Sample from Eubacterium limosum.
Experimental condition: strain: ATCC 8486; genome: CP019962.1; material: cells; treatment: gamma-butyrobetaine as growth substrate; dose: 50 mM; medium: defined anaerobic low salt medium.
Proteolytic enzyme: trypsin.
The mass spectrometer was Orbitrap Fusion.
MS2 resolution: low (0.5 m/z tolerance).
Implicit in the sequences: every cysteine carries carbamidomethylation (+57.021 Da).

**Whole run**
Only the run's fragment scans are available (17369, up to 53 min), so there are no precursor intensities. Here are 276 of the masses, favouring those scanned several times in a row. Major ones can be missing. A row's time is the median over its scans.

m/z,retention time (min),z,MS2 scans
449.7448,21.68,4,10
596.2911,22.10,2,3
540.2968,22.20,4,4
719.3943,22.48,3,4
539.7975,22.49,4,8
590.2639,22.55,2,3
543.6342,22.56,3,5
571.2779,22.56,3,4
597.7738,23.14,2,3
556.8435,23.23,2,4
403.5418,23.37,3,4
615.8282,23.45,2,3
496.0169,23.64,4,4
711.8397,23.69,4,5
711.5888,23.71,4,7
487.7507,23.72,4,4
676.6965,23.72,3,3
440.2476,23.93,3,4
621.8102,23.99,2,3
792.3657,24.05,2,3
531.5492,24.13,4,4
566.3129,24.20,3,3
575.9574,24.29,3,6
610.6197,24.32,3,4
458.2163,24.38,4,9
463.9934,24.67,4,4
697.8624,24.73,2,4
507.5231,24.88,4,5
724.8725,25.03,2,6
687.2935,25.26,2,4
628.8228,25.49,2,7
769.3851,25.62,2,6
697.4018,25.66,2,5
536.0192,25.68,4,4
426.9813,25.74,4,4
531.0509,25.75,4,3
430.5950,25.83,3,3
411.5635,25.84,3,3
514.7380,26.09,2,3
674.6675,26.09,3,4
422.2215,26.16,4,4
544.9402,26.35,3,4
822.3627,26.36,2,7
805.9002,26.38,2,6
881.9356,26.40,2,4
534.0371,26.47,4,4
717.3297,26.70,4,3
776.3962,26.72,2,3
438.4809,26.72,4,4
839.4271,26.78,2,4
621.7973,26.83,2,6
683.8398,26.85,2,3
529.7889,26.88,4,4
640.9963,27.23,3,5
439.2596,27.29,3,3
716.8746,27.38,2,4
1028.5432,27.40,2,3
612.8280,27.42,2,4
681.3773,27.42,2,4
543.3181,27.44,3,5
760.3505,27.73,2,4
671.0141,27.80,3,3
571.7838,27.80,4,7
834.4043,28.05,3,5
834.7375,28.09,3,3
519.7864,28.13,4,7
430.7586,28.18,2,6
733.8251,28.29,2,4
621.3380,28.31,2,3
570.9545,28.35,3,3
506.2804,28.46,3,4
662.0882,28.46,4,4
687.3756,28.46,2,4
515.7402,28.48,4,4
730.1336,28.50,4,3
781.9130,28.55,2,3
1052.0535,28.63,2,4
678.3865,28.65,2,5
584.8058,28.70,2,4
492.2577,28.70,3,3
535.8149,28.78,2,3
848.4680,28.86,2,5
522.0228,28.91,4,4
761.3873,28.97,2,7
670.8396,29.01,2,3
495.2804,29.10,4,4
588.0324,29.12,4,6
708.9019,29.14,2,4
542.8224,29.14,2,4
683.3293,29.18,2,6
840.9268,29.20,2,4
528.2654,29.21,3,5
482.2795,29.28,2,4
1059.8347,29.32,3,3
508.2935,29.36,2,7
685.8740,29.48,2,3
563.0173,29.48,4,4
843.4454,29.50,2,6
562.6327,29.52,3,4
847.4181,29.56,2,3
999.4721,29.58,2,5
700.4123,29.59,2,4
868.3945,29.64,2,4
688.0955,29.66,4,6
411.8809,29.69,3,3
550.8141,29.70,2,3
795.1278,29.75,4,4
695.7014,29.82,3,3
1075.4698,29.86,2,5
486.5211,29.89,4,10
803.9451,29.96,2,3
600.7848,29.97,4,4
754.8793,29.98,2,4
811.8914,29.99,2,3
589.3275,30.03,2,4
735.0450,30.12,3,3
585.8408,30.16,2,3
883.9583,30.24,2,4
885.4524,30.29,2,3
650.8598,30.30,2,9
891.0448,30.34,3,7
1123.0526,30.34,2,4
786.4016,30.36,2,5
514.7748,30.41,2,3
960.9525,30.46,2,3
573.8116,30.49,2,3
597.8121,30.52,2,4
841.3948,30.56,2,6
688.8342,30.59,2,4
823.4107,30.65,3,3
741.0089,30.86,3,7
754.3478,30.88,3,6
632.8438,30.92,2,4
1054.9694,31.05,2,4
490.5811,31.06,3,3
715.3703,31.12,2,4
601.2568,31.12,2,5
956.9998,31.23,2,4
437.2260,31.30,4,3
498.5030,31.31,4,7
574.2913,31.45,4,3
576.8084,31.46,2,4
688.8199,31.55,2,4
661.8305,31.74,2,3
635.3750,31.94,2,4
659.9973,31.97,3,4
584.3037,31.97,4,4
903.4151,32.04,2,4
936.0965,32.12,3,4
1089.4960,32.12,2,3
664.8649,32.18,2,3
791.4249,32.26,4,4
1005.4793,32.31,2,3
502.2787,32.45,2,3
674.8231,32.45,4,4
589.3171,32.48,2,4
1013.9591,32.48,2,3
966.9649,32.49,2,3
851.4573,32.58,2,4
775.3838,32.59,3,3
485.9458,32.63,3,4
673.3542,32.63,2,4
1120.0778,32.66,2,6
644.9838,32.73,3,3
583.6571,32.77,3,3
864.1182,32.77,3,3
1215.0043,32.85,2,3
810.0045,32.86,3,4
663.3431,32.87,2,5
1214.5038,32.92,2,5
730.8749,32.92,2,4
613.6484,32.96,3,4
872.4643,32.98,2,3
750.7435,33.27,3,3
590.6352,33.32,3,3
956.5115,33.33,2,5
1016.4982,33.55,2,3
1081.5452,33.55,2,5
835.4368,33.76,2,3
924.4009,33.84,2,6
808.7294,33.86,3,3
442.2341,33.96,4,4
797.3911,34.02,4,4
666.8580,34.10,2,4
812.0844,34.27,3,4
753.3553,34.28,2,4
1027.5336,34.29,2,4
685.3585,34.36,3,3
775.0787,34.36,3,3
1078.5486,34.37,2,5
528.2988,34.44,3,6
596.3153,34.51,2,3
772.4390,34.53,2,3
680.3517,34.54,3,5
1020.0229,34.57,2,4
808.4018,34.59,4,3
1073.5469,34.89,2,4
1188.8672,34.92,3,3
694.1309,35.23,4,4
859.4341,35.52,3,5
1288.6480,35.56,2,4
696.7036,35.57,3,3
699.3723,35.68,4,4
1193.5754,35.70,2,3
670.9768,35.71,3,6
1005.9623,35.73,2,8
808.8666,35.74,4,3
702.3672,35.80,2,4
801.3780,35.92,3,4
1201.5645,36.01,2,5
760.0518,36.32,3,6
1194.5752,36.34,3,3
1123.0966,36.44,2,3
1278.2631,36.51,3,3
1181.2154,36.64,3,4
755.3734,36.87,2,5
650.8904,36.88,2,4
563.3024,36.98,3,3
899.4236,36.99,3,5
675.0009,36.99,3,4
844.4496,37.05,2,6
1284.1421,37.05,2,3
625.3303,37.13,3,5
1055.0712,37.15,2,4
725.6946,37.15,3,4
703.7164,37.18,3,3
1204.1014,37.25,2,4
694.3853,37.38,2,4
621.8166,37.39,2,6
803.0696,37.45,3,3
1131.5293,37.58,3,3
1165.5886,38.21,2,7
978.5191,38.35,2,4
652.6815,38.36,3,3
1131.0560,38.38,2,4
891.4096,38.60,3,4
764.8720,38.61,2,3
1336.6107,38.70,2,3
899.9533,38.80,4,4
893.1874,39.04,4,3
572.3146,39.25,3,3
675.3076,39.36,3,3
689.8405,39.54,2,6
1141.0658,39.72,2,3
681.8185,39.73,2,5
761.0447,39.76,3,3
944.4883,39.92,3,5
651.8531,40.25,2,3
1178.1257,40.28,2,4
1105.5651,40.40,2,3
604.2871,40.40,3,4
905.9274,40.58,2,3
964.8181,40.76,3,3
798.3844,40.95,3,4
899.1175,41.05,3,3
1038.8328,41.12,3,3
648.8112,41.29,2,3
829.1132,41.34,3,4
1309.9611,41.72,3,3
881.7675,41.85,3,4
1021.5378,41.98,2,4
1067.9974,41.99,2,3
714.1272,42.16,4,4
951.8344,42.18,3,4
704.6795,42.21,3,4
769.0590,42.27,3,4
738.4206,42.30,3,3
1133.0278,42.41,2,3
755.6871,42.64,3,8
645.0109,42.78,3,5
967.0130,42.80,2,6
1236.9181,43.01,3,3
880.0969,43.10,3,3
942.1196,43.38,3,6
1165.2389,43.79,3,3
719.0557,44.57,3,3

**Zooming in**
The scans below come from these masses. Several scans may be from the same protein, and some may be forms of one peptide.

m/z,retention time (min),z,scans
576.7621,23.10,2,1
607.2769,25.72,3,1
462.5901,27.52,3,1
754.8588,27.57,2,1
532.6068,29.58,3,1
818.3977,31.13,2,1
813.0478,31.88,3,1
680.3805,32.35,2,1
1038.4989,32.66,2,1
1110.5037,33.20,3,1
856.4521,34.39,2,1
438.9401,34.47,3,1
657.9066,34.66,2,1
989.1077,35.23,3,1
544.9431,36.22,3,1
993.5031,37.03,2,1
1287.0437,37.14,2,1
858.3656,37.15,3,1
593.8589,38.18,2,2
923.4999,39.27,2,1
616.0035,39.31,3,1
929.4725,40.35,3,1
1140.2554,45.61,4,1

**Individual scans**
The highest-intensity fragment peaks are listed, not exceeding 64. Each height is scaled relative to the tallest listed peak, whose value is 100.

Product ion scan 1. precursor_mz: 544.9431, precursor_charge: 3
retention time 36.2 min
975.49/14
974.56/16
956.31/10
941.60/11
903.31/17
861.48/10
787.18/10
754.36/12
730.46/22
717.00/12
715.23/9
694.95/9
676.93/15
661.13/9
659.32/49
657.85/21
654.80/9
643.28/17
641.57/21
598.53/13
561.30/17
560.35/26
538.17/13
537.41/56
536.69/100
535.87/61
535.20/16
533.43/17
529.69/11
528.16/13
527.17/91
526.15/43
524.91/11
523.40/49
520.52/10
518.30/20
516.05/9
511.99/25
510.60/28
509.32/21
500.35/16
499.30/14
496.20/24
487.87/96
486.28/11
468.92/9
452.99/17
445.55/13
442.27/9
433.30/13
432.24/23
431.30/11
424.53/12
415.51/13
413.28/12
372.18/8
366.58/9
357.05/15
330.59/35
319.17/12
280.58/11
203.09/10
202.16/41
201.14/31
Peak labels: 319.17 is y3, 432.24 is y4, 560.35 is y5, 730.46 is y7, 861.48 is y8, 717.00 is y13++, 201.14 is b2, 643.28 is b6, 487.87 is b9++, 537.41 is b10++, 657.85 is b12++, 754.36 is b7-H2O, 431.30 is y8++ or b4, 659.32 is y6 or y12++
Hits:
1) TVDDVIEMAVQIN[+0.9840]GK (0.98)
Source protein: Leucine--tRNA ligase (leuS, A0ABT5UUW2)

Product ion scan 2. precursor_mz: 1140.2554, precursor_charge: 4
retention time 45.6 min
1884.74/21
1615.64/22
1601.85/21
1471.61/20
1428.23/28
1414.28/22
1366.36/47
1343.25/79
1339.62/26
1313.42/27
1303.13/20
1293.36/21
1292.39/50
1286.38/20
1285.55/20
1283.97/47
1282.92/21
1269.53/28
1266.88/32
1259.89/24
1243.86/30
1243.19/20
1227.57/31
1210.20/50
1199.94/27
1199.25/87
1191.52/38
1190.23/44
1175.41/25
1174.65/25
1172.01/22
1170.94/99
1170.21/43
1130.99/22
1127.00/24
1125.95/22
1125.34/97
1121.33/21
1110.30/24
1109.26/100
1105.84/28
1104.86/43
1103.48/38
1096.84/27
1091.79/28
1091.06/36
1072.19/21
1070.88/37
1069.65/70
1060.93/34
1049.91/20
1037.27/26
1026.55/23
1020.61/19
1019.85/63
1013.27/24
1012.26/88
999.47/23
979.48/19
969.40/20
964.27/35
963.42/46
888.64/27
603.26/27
Peak labels: nothing assigned
Hits: no confident match

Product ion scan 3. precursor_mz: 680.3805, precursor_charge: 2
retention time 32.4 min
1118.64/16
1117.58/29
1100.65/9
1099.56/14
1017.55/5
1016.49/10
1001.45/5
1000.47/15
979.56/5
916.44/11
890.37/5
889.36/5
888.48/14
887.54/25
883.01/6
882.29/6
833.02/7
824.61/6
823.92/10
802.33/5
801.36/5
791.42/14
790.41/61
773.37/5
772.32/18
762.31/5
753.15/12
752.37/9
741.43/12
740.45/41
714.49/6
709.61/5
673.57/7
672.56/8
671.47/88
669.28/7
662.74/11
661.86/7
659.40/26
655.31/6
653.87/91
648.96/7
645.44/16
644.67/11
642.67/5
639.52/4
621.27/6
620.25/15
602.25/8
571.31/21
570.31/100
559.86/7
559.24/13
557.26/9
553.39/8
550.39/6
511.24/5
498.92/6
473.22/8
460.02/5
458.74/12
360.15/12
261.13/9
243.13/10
Peak labels: 261.13 is y2, 360.15 is y3, 570.31 is y5, 740.45 is y7, 887.54 is y8, 1016.49 is y9, 1117.58 is y10, 559.24 is y10++, 243.13 is b2, 620.25 is b5, 790.41 is b7, 1000.47 is b9, 1099.56 is b10, 553.39 is y5-NH3, 602.25 is b5-H2O, 772.32 is b7-H2O, 473.22 is b4 or y4, 671.47 is precursor-H2O++, 571.31 is y5 iso1, 621.27 is b5 iso1, 741.43 is y7 iso1, 791.42 is b7 iso1, 888.48 is y8 iso1, 1001.45 is b9 iso1, 1017.55 is y9 iso1, 1100.65 is b10 iso1, 1118.64 is y10 iso1
Hits:
1) IETEFGIPIVNK (0.99)
Source protein: UPF0210 protein B2M23_19310 (B2M23_19310, A0AAC9QXS4)

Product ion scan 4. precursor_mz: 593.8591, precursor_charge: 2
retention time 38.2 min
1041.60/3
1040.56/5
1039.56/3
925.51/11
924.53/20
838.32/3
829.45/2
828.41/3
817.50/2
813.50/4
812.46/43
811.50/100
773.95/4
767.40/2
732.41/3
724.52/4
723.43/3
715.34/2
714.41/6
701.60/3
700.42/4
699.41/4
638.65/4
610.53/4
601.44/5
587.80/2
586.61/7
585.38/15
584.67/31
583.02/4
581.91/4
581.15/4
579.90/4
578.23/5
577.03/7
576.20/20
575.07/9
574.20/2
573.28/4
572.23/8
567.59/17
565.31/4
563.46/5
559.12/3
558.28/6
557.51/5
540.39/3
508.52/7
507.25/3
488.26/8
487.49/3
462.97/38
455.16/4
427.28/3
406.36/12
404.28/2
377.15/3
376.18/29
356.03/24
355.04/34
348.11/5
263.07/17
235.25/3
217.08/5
Peak labels: 488.26 is y4, 601.44 is y5, 714.41 is y6, 811.50 is y7, 406.36 is y7++, 924.53 is y8, 462.97 is y8++, 1039.56 is y9, 263.07 is b2, 376.18 is b3, 699.41 is b6, 828.41 is b7, 1040.56 is b9, 455.16 is b4-H2O, 348.11 is a3, 558.28 is a5, 584.67 is precursor-H2O++, 377.15 is b3 iso1, 715.34 is y6 iso1, 812.46 is y7 iso1, 925.51 is y8 iso1, 1041.60 is b9 iso1
Hits:
1) FDLPIIEVIK (0.99)
Source protein: Leucine--tRNA ligase (leuS, A0ABT5UUW2)

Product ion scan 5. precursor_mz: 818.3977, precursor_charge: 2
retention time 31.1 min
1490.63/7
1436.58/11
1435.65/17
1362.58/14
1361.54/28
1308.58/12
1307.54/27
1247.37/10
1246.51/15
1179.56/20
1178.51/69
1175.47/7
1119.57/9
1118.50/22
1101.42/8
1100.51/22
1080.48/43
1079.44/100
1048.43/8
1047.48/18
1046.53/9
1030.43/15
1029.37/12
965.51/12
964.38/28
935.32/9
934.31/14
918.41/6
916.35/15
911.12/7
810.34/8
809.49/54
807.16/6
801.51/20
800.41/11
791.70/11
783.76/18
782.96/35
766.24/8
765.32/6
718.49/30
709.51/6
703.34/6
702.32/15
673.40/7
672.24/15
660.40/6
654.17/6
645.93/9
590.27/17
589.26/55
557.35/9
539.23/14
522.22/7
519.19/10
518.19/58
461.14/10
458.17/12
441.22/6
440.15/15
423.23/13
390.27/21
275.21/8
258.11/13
Peak labels: 275.21 is y2, 390.27 is y3, 461.14 is y4, 518.19 is y5, 589.26 is y6, 702.32 is y7, 964.38 is y9, 1079.44 is y10, 1178.51 is y11, 1307.54 is y12, 1435.65 is y14, 718.49 is y14++, 258.11 is b3, 458.17 is b5, 557.35 is b6, 672.24 is b7, 934.31 is b9, 1047.48 is b10, 1118.50 is b11, 1175.47 is b12, 1246.51 is b13, 1361.54 is b14, 800.41 is y8-NH3, 709.51 is y14-H2O++, 440.15 is b5-H2O, 539.23 is b6-H2O, 916.35 is b9-H2O, 1029.37 is b10-H2O, 1100.51 is b11-H2O, 809.49 is precursor-H2O++, 441.22 is b5-H2O iso1, 519.19 is y5 iso1, 590.27 is y6 iso1, 673.40 is b7 iso1, 703.34 is y7 iso1, 935.32 is b9 iso1, 965.51 is y9 iso1, 1048.43 is b10 iso1, 1080.48 is y10 iso1, 1101.42 is b11-H2O iso1, 1119.57 is b11 iso1, 1179.56 is y11 iso1, 1247.37 is b13 iso1, 1308.58 is y12 iso1, 1362.58 is b14 iso1, 1436.58 is y14 iso1
Hits:
1) SIGAEVDFDIAGADQK (0.99)
Source protein: Leucine--tRNA ligase (leuS, A0ABT5UUW2)

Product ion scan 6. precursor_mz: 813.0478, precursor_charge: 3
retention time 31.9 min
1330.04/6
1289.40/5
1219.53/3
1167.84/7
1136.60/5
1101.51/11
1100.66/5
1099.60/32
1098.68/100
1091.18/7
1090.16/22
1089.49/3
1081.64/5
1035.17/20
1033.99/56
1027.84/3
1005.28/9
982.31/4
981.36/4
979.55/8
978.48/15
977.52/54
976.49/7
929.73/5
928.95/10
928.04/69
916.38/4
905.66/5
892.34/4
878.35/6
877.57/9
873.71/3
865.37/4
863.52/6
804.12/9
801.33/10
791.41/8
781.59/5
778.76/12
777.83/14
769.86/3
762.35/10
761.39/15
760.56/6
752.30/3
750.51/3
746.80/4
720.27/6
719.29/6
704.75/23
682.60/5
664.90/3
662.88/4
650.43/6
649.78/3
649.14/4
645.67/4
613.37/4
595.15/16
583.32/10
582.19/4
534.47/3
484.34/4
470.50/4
Peak labels: 762.35 is y6, 1101.51 is y9, 595.15 is y10++, 704.75 is y12++, 877.57 is y15++, 928.04 is y16++, 977.52 is y17++, 1033.99 is y18++, 1098.68 is y19++, 484.34 is b4, 583.32 is b5
Hits:
1) LQEIVTDETGYSPELESMMHK (0.99)
Source protein: Leucine--tRNA ligase (leuS, A0ABT5UUW2)

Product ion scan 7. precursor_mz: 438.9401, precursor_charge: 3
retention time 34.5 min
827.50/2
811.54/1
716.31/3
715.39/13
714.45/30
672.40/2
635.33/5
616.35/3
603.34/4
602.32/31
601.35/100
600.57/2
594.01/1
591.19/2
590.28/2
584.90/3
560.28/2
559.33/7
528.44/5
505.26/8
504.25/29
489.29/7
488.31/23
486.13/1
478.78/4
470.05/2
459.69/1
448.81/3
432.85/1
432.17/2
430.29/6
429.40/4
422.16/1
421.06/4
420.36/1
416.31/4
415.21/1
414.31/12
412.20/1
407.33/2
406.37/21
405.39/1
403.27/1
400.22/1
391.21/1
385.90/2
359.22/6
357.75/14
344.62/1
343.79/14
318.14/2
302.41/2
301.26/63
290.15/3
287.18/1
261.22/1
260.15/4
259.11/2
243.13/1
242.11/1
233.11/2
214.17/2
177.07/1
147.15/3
Relative to scan 4, the neutral mass is about 128.09 Da heavier. Shared peaks include that scan's y4, y6 and y7++. Moved by the same mass: that scan's b3 to 504.25 (b4 here).
Peak labels: 147.15 is y1, 260.15 is y2, 359.22 is y3, 488.31 is y4, 714.45 is y6, 406.37 is y7++, 504.25 is b4, 414.31 is b7++, 478.78 is b8++, 528.44 is b9++, 301.26 is b5++ or y5++, 357.75 is y6++ or b6++, 601.35 is y5 or b5, 489.29 is y4 iso1, 505.26 is b4 iso1, 715.39 is y6 iso1
Hits:
1) KFDLPIIEVIK (0.99)
Source protein: Leucine--tRNA ligase (leuS, A0ABT5UUW2)

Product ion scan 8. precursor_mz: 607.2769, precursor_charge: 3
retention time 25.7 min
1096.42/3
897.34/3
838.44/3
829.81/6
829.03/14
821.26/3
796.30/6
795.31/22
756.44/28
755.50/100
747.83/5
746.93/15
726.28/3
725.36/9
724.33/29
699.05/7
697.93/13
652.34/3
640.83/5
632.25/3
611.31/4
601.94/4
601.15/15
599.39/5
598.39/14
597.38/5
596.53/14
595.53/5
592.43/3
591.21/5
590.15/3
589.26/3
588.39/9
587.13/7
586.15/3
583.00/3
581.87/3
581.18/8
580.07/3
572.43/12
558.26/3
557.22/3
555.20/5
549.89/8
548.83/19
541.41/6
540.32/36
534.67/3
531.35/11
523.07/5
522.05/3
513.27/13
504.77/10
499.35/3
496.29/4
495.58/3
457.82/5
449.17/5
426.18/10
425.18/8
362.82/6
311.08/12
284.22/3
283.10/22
Peak labels: 425.18 is y3, 611.31 is y5, 724.33 is y6, 795.31 is y7, 697.93 is y12++, 755.50 is y13++, 829.03 is y14++, 311.08 is b2, 426.18 is b3, 897.34 is b7, 449.17 is b7++, 513.27 is b8++, 1096.42 is b9, 548.83 is b9++, 596.53 is b10-H2O++, 283.10 is a2, 540.32 is y4 or b4, 725.36 is y6 iso1, 796.30 is y7 iso1
Hits:
1) YFDNKNDQALADYDK (0.99)
Source protein: Leucine--tRNA ligase (leuS, A0ABT5UUW2)

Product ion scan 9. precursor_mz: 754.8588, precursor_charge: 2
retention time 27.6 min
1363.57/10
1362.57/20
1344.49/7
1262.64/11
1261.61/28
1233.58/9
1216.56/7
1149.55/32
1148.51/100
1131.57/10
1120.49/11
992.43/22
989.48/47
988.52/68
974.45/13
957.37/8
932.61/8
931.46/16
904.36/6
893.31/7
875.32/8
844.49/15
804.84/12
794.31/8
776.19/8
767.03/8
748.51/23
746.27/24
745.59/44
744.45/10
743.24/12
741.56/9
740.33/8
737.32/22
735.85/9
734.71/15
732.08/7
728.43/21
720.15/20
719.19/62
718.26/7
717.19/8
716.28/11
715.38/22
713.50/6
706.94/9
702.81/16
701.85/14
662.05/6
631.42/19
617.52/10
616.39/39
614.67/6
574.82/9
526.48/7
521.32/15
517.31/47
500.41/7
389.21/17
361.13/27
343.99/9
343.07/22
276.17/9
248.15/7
Peak labels: 276.17 is y2, 389.21 is y3, 517.31 is y4, 616.39 is y5, 715.38 is y6, 844.49 is y7, 931.46 is y8, 988.52 is y9, 1148.51 is y10, 574.82 is y10++, 1261.61 is y11, 631.42 is y11++, 248.15 is b2, 361.13 is b3, 794.31 is b7, 893.31 is b8, 992.43 is b9, 1120.49 is b10, 1233.58 is b11, 1362.57 is b12, 343.07 is b3-H2O, 776.19 is b7-H2O, 875.32 is b8-H2O, 974.45 is b9-H2O, 1216.56 is b11-NH3, 1344.49 is b12-H2O, 745.59 is precursor-H2O++, 617.52 is y5 iso1, 716.28 is y6 iso1, 932.61 is y8 iso1, 989.48 is y9 iso1, 1149.55 is y10 iso1, 1262.64 is y11 iso1, 1363.57 is b12 iso1
Hits:
1) CSICGSEVVQLEK (0.99)
Source protein: Leucine--tRNA ligase (leuS, A0ABT5UUW2)

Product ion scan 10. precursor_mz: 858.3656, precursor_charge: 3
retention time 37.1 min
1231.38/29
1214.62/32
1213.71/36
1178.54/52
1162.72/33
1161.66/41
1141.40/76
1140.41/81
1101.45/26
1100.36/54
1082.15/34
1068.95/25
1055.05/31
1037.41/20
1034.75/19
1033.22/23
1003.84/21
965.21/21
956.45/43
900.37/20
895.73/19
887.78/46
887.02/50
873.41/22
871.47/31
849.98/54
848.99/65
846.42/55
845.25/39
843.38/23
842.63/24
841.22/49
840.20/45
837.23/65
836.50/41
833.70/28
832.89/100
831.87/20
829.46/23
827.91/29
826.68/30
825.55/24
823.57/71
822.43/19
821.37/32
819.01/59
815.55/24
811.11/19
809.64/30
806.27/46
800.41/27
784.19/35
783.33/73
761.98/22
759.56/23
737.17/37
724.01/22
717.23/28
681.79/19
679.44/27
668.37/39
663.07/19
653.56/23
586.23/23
Peak labels: 668.37 is y5, 783.33 is y6, 1100.36 is y9, 1213.71 is y10, 809.64 is y13++, 956.45 is b8, 1231.38 is b10, 845.25 is b14++, 1140.41 is b19++, 784.19 is y6 iso1, 1101.45 is y9 iso1, 1214.62 is y10 iso1
Hits:
1) SIGYSFDWDCEIDTTDPNYFK (0.90)
Source protein: Leucine--tRNA ligase (leuS, A0ABT5UUW2)

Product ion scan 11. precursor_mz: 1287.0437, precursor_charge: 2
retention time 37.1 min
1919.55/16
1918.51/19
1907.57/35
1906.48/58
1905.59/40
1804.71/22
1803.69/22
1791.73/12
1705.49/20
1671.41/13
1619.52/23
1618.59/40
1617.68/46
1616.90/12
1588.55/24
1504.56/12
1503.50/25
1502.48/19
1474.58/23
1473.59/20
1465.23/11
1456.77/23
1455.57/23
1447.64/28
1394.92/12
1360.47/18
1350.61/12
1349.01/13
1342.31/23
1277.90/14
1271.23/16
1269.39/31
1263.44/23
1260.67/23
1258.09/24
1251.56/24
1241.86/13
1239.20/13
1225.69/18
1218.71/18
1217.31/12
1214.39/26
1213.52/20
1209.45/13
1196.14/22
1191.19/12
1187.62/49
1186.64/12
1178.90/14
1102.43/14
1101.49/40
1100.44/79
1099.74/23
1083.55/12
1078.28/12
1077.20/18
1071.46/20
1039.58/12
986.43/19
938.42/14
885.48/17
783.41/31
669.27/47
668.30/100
The same neutral mass as scan 10, at another charge and at about the same time. The peaks in common include scan 10's y5, y6, y9 and y10.
Peak labels: 668.30 is y5, 783.41 is y6, 1100.44 is y9, 1213.52 is y10, 1502.48 is y12, 1617.68 is y13, 1803.69 is y14, 1918.51 is y15, 1077.20 is y17++, 1071.46 is b9, 1360.47 is b11, 1473.59 is b12, 1588.55 is b13, 1905.59 is b16, 938.42 is b8-H2O, 1455.57 is b12-H2O, 1342.31 is b11-H2O or y11, 1277.90 is precursor-H2O++, 669.27 is y5 iso1, 1101.49 is y9 iso1, 1456.77 is b12-H2O iso1, 1618.59 is y13 iso1, 1804.71 is y14 iso1, 1919.55 is y15 iso1
Hits:
1) SIGYSFDWDCEIDTTDPNYFK (0.99)
Source protein: Leucine--tRNA ligase (leuS, A0ABT5UUW2)

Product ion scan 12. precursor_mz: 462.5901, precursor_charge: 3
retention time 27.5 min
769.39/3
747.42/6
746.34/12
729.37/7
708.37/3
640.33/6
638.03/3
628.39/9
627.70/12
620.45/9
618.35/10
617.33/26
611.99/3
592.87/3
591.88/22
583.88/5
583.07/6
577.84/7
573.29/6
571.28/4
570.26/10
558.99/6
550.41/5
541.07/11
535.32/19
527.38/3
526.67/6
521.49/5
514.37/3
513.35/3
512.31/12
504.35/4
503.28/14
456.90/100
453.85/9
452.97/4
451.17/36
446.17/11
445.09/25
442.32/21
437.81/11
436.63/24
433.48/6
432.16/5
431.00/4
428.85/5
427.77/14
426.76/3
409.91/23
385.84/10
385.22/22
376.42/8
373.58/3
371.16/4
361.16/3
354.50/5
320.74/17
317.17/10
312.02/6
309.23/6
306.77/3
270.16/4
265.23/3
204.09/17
Peak labels: 204.09 is y2, 317.17 is y3, 503.28 is y4, 617.33 is y5, 309.23 is y5++, 746.34 is y6, 270.16 is b2, 512.31 is b4, 640.33 is b5, 320.74 is b5++, 769.39 is b6, 385.22 is b6++, 442.32 is b7++, 535.32 is b8++, 591.88 is b9++, 620.45 is b10++, 376.42 is b6-H2O++, 456.90 is precursor-H2O+++, 504.35 is y4 iso1, 513.35 is b4 iso1, 618.35 is y5 iso1, 747.42 is y6 iso1
Hits:
1) IRLEQENWIGK (0.99)
Source protein: Leucine--tRNA ligase (leuS, A0ABT5UUW2)

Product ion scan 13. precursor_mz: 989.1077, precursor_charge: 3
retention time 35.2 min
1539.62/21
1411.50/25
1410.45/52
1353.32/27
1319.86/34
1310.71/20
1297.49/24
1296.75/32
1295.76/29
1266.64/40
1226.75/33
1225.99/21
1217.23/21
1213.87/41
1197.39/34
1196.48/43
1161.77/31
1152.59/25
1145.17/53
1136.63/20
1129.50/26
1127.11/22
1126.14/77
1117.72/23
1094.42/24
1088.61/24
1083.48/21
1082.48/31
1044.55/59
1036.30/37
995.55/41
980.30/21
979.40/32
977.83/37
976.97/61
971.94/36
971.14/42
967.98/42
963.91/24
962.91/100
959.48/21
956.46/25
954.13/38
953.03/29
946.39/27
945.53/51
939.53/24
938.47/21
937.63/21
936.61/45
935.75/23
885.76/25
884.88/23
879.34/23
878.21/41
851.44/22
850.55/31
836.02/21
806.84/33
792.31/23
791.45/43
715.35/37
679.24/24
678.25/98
Peak labels: 678.25 is y6, 791.45 is y7, 995.55 is y9, 1082.48 is y10, 1196.48 is y11, 1295.76 is y12, 806.84 is y15++, 850.55 is y16++, 936.61 is y18++, 1044.55 is y20++, 1126.14 is y21++, 1161.77 is y22++, 1225.99 is y23++, 715.35 is b8, 878.21 is b9, 979.40 is b10, 1094.42 is b11, 1266.64 is b13, 1539.62 is b16, 836.02 is b17++, 1152.59 is y22-H2O++, 1217.23 is y23-H2O++, 976.97 is b20-H2O++, 885.76 is y17++ or b18++, 1410.45 is b15 or b28++, 679.24 is y6 iso1, 792.31 is y7 iso1, 879.34 is b9 iso1, 980.30 is b10 iso1, 1083.48 is y10 iso1, 1197.39 is y11 iso1
Hits:
1) GGDVSVEAYTDTASGEMVNSGFLN[+0.9840]GMEVK (0.90)
Source protein: Leucine--tRNA ligase (leuS, A0ABT5UUW2)

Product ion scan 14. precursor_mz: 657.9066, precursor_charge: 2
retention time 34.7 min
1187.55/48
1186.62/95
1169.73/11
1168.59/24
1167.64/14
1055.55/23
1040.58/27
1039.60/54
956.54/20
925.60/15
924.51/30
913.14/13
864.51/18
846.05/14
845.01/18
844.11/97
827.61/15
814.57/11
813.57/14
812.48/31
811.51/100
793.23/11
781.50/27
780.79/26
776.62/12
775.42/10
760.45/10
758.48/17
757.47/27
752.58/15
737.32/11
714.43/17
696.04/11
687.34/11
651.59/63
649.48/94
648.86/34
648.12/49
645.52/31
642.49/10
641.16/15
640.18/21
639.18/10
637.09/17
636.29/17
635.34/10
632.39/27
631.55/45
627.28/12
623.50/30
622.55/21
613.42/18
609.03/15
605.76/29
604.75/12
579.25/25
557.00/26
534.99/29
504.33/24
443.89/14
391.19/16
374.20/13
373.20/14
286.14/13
Relative to scan 4, this peptide measures about 128.10 Da heavier. The peaks in common include that scan's y6, y7, y8 and y9. Moved by the same mass: that scan's b2 to 391.19 (b3 here), b3 to 504.33 (b4 here), b7 to 956.54 (b8 here), b9 to 1168.59 (b10 here).
Peak labels: 714.43 is y6, 811.51 is y7, 924.51 is y8, 1039.60 is y9, 1186.62 is y10, 391.19 is b3, 504.33 is b4, 956.54 is b8, 1055.55 is b9, 1168.59 is b10, 373.20 is b3-H2O, 648.86 is precursor-H2O++, 812.48 is y7 iso1, 925.60 is y8 iso1, 1040.58 is y9 iso1, 1169.73 is b10 iso1, 1187.55 is y10 iso1
Hits:
1) KFDLPIIEVIK (0.99)
Source protein: Leucine--tRNA ligase (leuS, A0ABT5UUW2)

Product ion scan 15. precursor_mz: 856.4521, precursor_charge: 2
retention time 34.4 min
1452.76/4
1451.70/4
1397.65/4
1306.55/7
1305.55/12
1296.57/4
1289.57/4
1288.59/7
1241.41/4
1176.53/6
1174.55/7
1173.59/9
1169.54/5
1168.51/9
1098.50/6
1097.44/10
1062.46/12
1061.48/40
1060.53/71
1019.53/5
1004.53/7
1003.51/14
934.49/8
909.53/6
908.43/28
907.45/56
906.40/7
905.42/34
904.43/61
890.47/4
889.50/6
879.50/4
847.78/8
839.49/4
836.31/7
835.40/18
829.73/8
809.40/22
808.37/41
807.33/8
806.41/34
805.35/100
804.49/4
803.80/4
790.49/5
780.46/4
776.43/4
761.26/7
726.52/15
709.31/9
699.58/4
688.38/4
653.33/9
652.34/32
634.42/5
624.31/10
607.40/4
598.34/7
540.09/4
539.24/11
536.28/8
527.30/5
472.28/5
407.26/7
Peak labels: 407.26 is y3, 536.28 is y4, 607.40 is y5, 805.35 is y7, 904.43 is y8, 1003.51 is y9, 1060.53 is y10, 1173.59 is y11, 1288.59 is y12, 1451.70 is y13, 726.52 is y13++, 539.24 is b4, 652.34 is b5, 709.31 is b6, 808.37 is b7, 907.45 is b8, 1004.53 is b9, 1176.53 is b11, 1305.55 is b12, 634.42 is b5-H2O, 790.49 is b7-H2O, 889.50 is b8-H2O, 624.31 is a5, 780.46 is a7, 879.50 is a8, 540.09 is b4 iso1, 653.33 is b5 iso1, 806.41 is y7 iso1, 809.40 is b7 iso1, 890.47 is b8-H2O iso1, 905.42 is y8 iso1, 908.43 is b8 iso1, 1061.48 is y10 iso1, 1174.55 is y11 iso1, 1289.57 is y12 iso1, 1306.55 is b12 iso1, 1452.76 is y13 iso1
Hits:
1) FLYDIGVVPTAEPYK (0.99)
Source protein: Leucine--tRNA ligase (leuS, A0ABT5UUW2)

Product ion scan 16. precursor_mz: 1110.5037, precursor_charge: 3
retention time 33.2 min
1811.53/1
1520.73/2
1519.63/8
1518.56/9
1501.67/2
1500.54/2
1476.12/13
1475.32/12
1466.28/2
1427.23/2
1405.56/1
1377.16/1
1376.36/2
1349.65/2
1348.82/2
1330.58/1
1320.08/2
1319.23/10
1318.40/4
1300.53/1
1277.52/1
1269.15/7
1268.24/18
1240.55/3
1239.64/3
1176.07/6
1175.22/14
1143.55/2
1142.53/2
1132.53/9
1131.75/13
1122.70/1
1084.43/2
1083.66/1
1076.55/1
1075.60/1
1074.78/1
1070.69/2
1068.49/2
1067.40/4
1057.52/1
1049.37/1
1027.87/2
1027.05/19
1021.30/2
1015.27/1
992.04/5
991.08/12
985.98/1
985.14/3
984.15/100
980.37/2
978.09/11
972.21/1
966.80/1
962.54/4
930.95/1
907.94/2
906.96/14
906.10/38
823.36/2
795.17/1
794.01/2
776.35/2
Peak labels: 823.36 is y8, 906.10 is y16++, 991.08 is y18++, 1131.75 is y21++, 1175.22 is y22++, 1239.64 is y23++, 1268.24 is y24++, 1376.36 is y26++, 1475.32 is y28++, 984.15 is y28+++, 1518.56 is b15, 1466.28 is y28-H2O++, 1500.54 is b15-H2O, 1501.67 is b15-H2O iso1, 1519.63 is b15 iso1
Hits:
1) SYEPTDTGESPLAGIPEWVNTTCPHCGGPAK via the M+1 peak (0.90)
Source protein: Leucine--tRNA ligase (leuS, A0ABT5UUW2)

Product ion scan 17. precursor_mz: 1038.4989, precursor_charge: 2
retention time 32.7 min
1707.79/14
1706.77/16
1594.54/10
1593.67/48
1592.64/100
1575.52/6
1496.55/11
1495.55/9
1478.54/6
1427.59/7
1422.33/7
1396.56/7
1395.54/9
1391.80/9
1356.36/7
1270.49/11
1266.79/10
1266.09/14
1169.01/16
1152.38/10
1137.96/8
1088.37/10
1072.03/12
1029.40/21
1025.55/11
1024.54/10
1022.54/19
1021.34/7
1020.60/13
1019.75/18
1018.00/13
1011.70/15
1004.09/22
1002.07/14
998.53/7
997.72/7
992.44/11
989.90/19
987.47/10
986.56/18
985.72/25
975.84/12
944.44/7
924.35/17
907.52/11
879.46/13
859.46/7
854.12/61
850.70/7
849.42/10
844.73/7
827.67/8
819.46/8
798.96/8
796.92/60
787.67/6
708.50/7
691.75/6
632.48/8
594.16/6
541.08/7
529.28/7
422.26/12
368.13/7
Peak labels: 1495.55 is y13, 1592.64 is y14, 796.92 is y14++, 1706.77 is y15, 854.12 is y15++, 1021.34 is y9-H2O, 1478.54 is y13-NH3, 1427.59 is b13-NH3, 924.35 is y8 or b9, 1152.38 is y10 or b11, 1029.40 is precursor-H2O++, 1593.67 is y14 iso1, 1707.79 is y15 iso1
Hits:
1) GNVVNPN[+0.9840]DIIDEYGADTLR (0.85)
Source protein: Leucine--tRNA ligase (leuS, A0ABT5UUW2)

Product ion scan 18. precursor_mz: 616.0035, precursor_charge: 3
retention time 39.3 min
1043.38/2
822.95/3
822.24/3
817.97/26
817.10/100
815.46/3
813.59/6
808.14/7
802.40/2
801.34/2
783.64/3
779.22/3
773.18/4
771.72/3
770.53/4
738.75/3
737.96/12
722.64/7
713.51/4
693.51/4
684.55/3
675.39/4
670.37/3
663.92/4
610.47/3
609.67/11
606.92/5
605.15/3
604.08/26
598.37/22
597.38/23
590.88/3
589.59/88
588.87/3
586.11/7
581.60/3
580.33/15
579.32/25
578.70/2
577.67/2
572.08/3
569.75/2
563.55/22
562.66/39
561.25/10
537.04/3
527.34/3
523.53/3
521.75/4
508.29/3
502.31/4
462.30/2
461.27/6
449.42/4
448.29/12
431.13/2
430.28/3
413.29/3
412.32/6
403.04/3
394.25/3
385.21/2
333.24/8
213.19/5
Peak labels: 333.24 is y3, 461.27 is y4, 675.39 is y6, 523.53 is y10++, 722.64 is y14++, 502.31 is b5, 693.51 is b14++, 385.21 is b4-H2O, 670.37 is b7-H2O, 561.25 is a6, 462.30 is y4 iso1
Hits:
1) DSSLVSVIGLAELTQTGR (0.99)
Source protein: Amino acid ABC transporter permease (B2M23_07335, A0A0U3FVD5)

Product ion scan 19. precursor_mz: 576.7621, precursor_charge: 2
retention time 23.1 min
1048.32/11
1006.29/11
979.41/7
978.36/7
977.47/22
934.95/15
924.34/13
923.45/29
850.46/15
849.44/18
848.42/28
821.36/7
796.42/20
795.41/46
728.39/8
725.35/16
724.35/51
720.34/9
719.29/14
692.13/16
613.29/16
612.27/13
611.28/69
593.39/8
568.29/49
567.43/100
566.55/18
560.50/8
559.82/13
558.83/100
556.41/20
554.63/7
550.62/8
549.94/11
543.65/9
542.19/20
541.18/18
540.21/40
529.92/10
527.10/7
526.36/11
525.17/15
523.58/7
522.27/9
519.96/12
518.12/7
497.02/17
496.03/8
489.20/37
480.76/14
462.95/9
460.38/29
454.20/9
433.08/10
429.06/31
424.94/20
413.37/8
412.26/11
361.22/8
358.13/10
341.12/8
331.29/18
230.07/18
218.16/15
Compared with scan 8, the neutral mass is about 667.30 Da lighter. Recurring here: that scan's y5, y6 and y7. Shifted by that mass: that scan's b7 to 230.07 (b2 here), b9 to 429.06 (b4 here).
Peak labels: 540.21 is y4, 611.28 is y5, 724.35 is y6, 795.41 is y7, 923.45 is y8, 519.96 is y9++, 230.07 is b2, 358.13 is b3, 429.06 is b4, 542.19 is b5, 613.29 is b6, 728.39 is b7, 1006.29 is b9, 341.12 is b3-NH3, 525.17 is b5-NH3, 567.43 is precursor-H2O++, 541.18 is y4 iso1, 612.27 is y5 iso1, 725.35 is y6 iso1, 796.42 is y7 iso1, 924.34 is y8 iso1
Hits:
1) NDQALADYDK (0.99)
Source protein: Leucine--tRNA ligase (leuS, A0ABT5UUW2)

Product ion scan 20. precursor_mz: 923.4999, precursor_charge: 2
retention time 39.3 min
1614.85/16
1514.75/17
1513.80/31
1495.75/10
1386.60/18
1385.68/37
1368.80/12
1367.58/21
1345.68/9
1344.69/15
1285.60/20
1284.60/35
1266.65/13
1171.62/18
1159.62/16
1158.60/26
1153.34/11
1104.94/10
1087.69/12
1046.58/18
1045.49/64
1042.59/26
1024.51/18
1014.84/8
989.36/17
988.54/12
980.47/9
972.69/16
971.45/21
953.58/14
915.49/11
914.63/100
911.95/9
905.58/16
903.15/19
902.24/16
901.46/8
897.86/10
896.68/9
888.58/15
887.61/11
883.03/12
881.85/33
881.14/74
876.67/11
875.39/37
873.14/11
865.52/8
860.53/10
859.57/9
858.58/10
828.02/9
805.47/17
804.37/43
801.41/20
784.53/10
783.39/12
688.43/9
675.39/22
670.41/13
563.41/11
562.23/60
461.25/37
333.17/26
The same neutral mass as scan 18, at another charge and at about the same time. Recurring here: scan 18's y3, y4 and y6.
Peak labels: 333.17 is y3, 461.25 is y4, 562.23 is y5, 675.39 is y6, 804.37 is y7, 875.39 is y8, 988.54 is y9, 1045.49 is y10, 1158.60 is y11, 1344.69 is y13, 688.43 is b7, 801.41 is b8, 971.45 is b10, 1042.59 is b11, 1171.62 is b12, 1284.60 is b13, 1385.68 is b14, 1513.80 is b15, 1614.85 is b16, 783.39 is b8-H2O, 953.58 is b10-H2O, 1024.51 is b11-H2O, 1266.65 is b13-H2O, 1495.75 is b15-H2O, 914.63 is precursor-H2O++, 563.41 is y5 iso1, 805.47 is y7 iso1, 1046.58 is y10 iso1, 1159.62 is y11 iso1, 1285.60 is b13 iso1, 1345.68 is y13 iso1, 1386.60 is b14 iso1, 1514.75 is b15 iso1
Hits:
1) DSSLVSVIGLAELTQTGR (0.99)
Source protein: Amino acid ABC transporter permease (B2M23_07335, A0A0U3FVD5)

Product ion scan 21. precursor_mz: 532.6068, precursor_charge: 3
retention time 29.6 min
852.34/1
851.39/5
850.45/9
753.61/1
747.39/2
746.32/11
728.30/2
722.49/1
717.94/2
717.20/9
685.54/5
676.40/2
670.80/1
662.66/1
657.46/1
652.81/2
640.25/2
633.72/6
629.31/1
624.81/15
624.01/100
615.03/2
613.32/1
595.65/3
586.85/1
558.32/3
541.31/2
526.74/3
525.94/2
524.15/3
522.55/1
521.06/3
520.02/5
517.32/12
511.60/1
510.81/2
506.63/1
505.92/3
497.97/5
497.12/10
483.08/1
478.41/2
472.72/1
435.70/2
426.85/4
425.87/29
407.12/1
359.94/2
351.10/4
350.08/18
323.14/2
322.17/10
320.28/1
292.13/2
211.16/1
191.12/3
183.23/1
Peak labels: 850.45 is y7, 425.87 is y7++, 595.65 is y10++, 624.01 is y11++, 717.20 is y12++, 350.08 is b2, 746.32 is b6, 524.15 is y4-NH3, 322.17 is a2 or y8+++, 526.74 is precursor-H2O+++, 351.10 is b2 iso1, 747.39 is b6 iso1, 851.39 is y7 iso1
Hits:
1) YWGEPIPIVHCPK (0.99)
Source protein: Leucine--tRNA ligase (leuS, A0ABT5UUW2)

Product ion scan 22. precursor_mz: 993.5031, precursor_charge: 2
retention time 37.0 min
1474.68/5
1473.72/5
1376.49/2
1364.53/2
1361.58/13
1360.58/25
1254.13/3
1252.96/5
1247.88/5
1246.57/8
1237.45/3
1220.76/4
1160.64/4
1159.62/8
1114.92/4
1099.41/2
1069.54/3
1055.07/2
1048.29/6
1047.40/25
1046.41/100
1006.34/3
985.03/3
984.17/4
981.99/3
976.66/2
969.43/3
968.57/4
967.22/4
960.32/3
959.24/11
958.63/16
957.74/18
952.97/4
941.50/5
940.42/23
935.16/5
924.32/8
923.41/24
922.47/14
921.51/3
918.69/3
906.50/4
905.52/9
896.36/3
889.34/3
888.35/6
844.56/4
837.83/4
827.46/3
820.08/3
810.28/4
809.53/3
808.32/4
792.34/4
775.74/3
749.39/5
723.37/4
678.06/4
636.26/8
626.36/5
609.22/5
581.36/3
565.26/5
Peak labels: 565.26 is y4, 636.26 is y5, 749.39 is y6, 1046.41 is y9, 1159.62 is y10, 1246.57 is y11, 1360.58 is y12, 1473.72 is y13, 626.36 is b6, 827.46 is b8, 940.42 is b9, 609.22 is b6-NH3, 723.37 is b7-NH3, 922.47 is b9-H2O, 923.41 is b9-NH3, 924.32 is b9-NH3 iso1, 941.50 is b9 iso1, 1047.40 is y9 iso1, 1160.64 is y10 iso1, 1361.58 is y12 iso1, 1474.68 is y13 iso1
Hits:
1) GDLNLINSIPEALACTER (0.99)
Source protein: UPF0210 protein B2M23_19310 (B2M23_19310, A0AAC9QXS4)

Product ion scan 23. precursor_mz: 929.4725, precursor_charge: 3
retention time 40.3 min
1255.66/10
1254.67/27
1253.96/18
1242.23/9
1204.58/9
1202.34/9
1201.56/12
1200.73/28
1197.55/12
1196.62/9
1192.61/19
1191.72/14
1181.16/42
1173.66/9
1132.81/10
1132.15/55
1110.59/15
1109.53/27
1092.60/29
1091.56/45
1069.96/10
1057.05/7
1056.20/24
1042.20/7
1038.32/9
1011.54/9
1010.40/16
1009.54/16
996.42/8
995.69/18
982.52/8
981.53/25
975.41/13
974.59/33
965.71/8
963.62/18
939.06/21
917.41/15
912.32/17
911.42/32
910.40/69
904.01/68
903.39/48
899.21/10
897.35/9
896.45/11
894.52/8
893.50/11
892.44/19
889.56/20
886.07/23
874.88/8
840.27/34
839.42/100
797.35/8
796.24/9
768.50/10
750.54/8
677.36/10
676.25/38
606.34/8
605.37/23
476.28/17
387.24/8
Peak labels: 476.28 is y4, 605.37 is y5, 676.25 is y6, 910.40 is y8, 1009.54 is y9, 796.24 is y14++, 874.88 is y16++, 903.39 is y17++, 995.69 is y19++, 1200.73 is y23++, 387.24 is b4, 981.53 is b10, 1109.53 is b12, 1196.62 is b13, 750.54 is b16++, 889.56 is b18++, 974.59 is b20++, 1056.20 is b21++, 1091.56 is b22++, 963.62 is b10-H2O, 1197.55 is b24-H2O++, 839.42 is y7 or y15++, 892.44 is b9-H2O or y8-H2O, 939.06 is y18++ or b19++, 606.34 is y5 iso1, 677.36 is y6 iso1, 911.42 is y8 iso1, 982.52 is b10 iso1, 1110.59 is b12 iso1
Hits:
1) VSVTPISLIAGASSDTDYVAYAETLDK (0.90)
Source protein: UPF0210 protein B2M23_19310 (B2M23_19310, A0AAC9QXS4)

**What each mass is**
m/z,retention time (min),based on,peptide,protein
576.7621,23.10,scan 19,NDQALADYDK,leuS
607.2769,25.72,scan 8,YFDNKNDQALADYDK,leuS
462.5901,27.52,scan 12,IRLEQENWIGK,leuS
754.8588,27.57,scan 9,CSICGSEVVQLEK,leuS
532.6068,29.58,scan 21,YWGEPIPIVHCPK,leuS
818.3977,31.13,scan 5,SIGAEVDFDIAGADQK,leuS
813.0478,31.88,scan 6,LQEIVTDETGYSPELESMMHK,leuS
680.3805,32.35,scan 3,IETEFGIPIVNK,UPF0210 protein B2M23_19310 (A0AAC9QXS4)
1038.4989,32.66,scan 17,GNVVNPN[+0.9840]DIIDEYGADTLR,leuS
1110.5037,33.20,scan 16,SYEPTDTGESPLAGIPEWVNTTCPHCGGPAK via the M+1 peak,leuS
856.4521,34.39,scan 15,FLYDIGVVPTAEPYK,leuS
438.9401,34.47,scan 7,KFDLPIIEVIK,leuS
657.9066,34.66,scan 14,KFDLPIIEVIK,leuS
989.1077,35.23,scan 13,GGDVSVEAYTDTASGEMVNSGFLN[+0.9840]GMEVK,leuS
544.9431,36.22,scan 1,TVDDVIEMAVQIN[+0.9840]GK,leuS
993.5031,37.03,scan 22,GDLNLINSIPEALACTER,UPF0210 protein B2M23_19310 (A0AAC9QXS4)
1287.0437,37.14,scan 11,SIGYSFDWDCEIDTTDPNYFK,leuS
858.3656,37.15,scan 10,SIGYSFDWDCEIDTTDPNYFK,leuS
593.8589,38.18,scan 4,FDLPIIEVIK,leuS
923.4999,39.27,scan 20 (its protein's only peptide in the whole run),DSSLVSVIGLAELTQTGR,Amino acid ABC transporter permease (A0A0U3FVD5) (rests on one peptide)
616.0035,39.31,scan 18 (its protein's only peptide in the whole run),DSSLVSVIGLAELTQTGR,Amino acid ABC transporter permease (A0A0U3FVD5) (rests on one peptide)
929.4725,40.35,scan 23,VSVTPISLIAGASSDTDYVAYAETLDK,UPF0210 protein B2M23_19310 (A0AAC9QXS4)
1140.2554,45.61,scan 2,not assigned,-

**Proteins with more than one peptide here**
- Scans 1, 4, 5, 6, 7, 8, 9, 10, 11, 12, 13, 14, 15, 16, 17, 19 and 21: 15 peptides of Leucine--tRNA ligase (leuS, A0ABT5UUW2). These scans cover residues 114-134, 176-188, 215-241, 354-393, 427-439, 459-489, 508-522, 552-566, 587-605, 638-658 and 738-752 of its 803 residues.
- Scans 3, 22 and 23: 3 peptides of UPF0210 protein B2M23_19310 (B2M23_19310, A0AAC9QXS4). These scans cover residues 63-74, 76-102 and 126-143 of its 452 residues.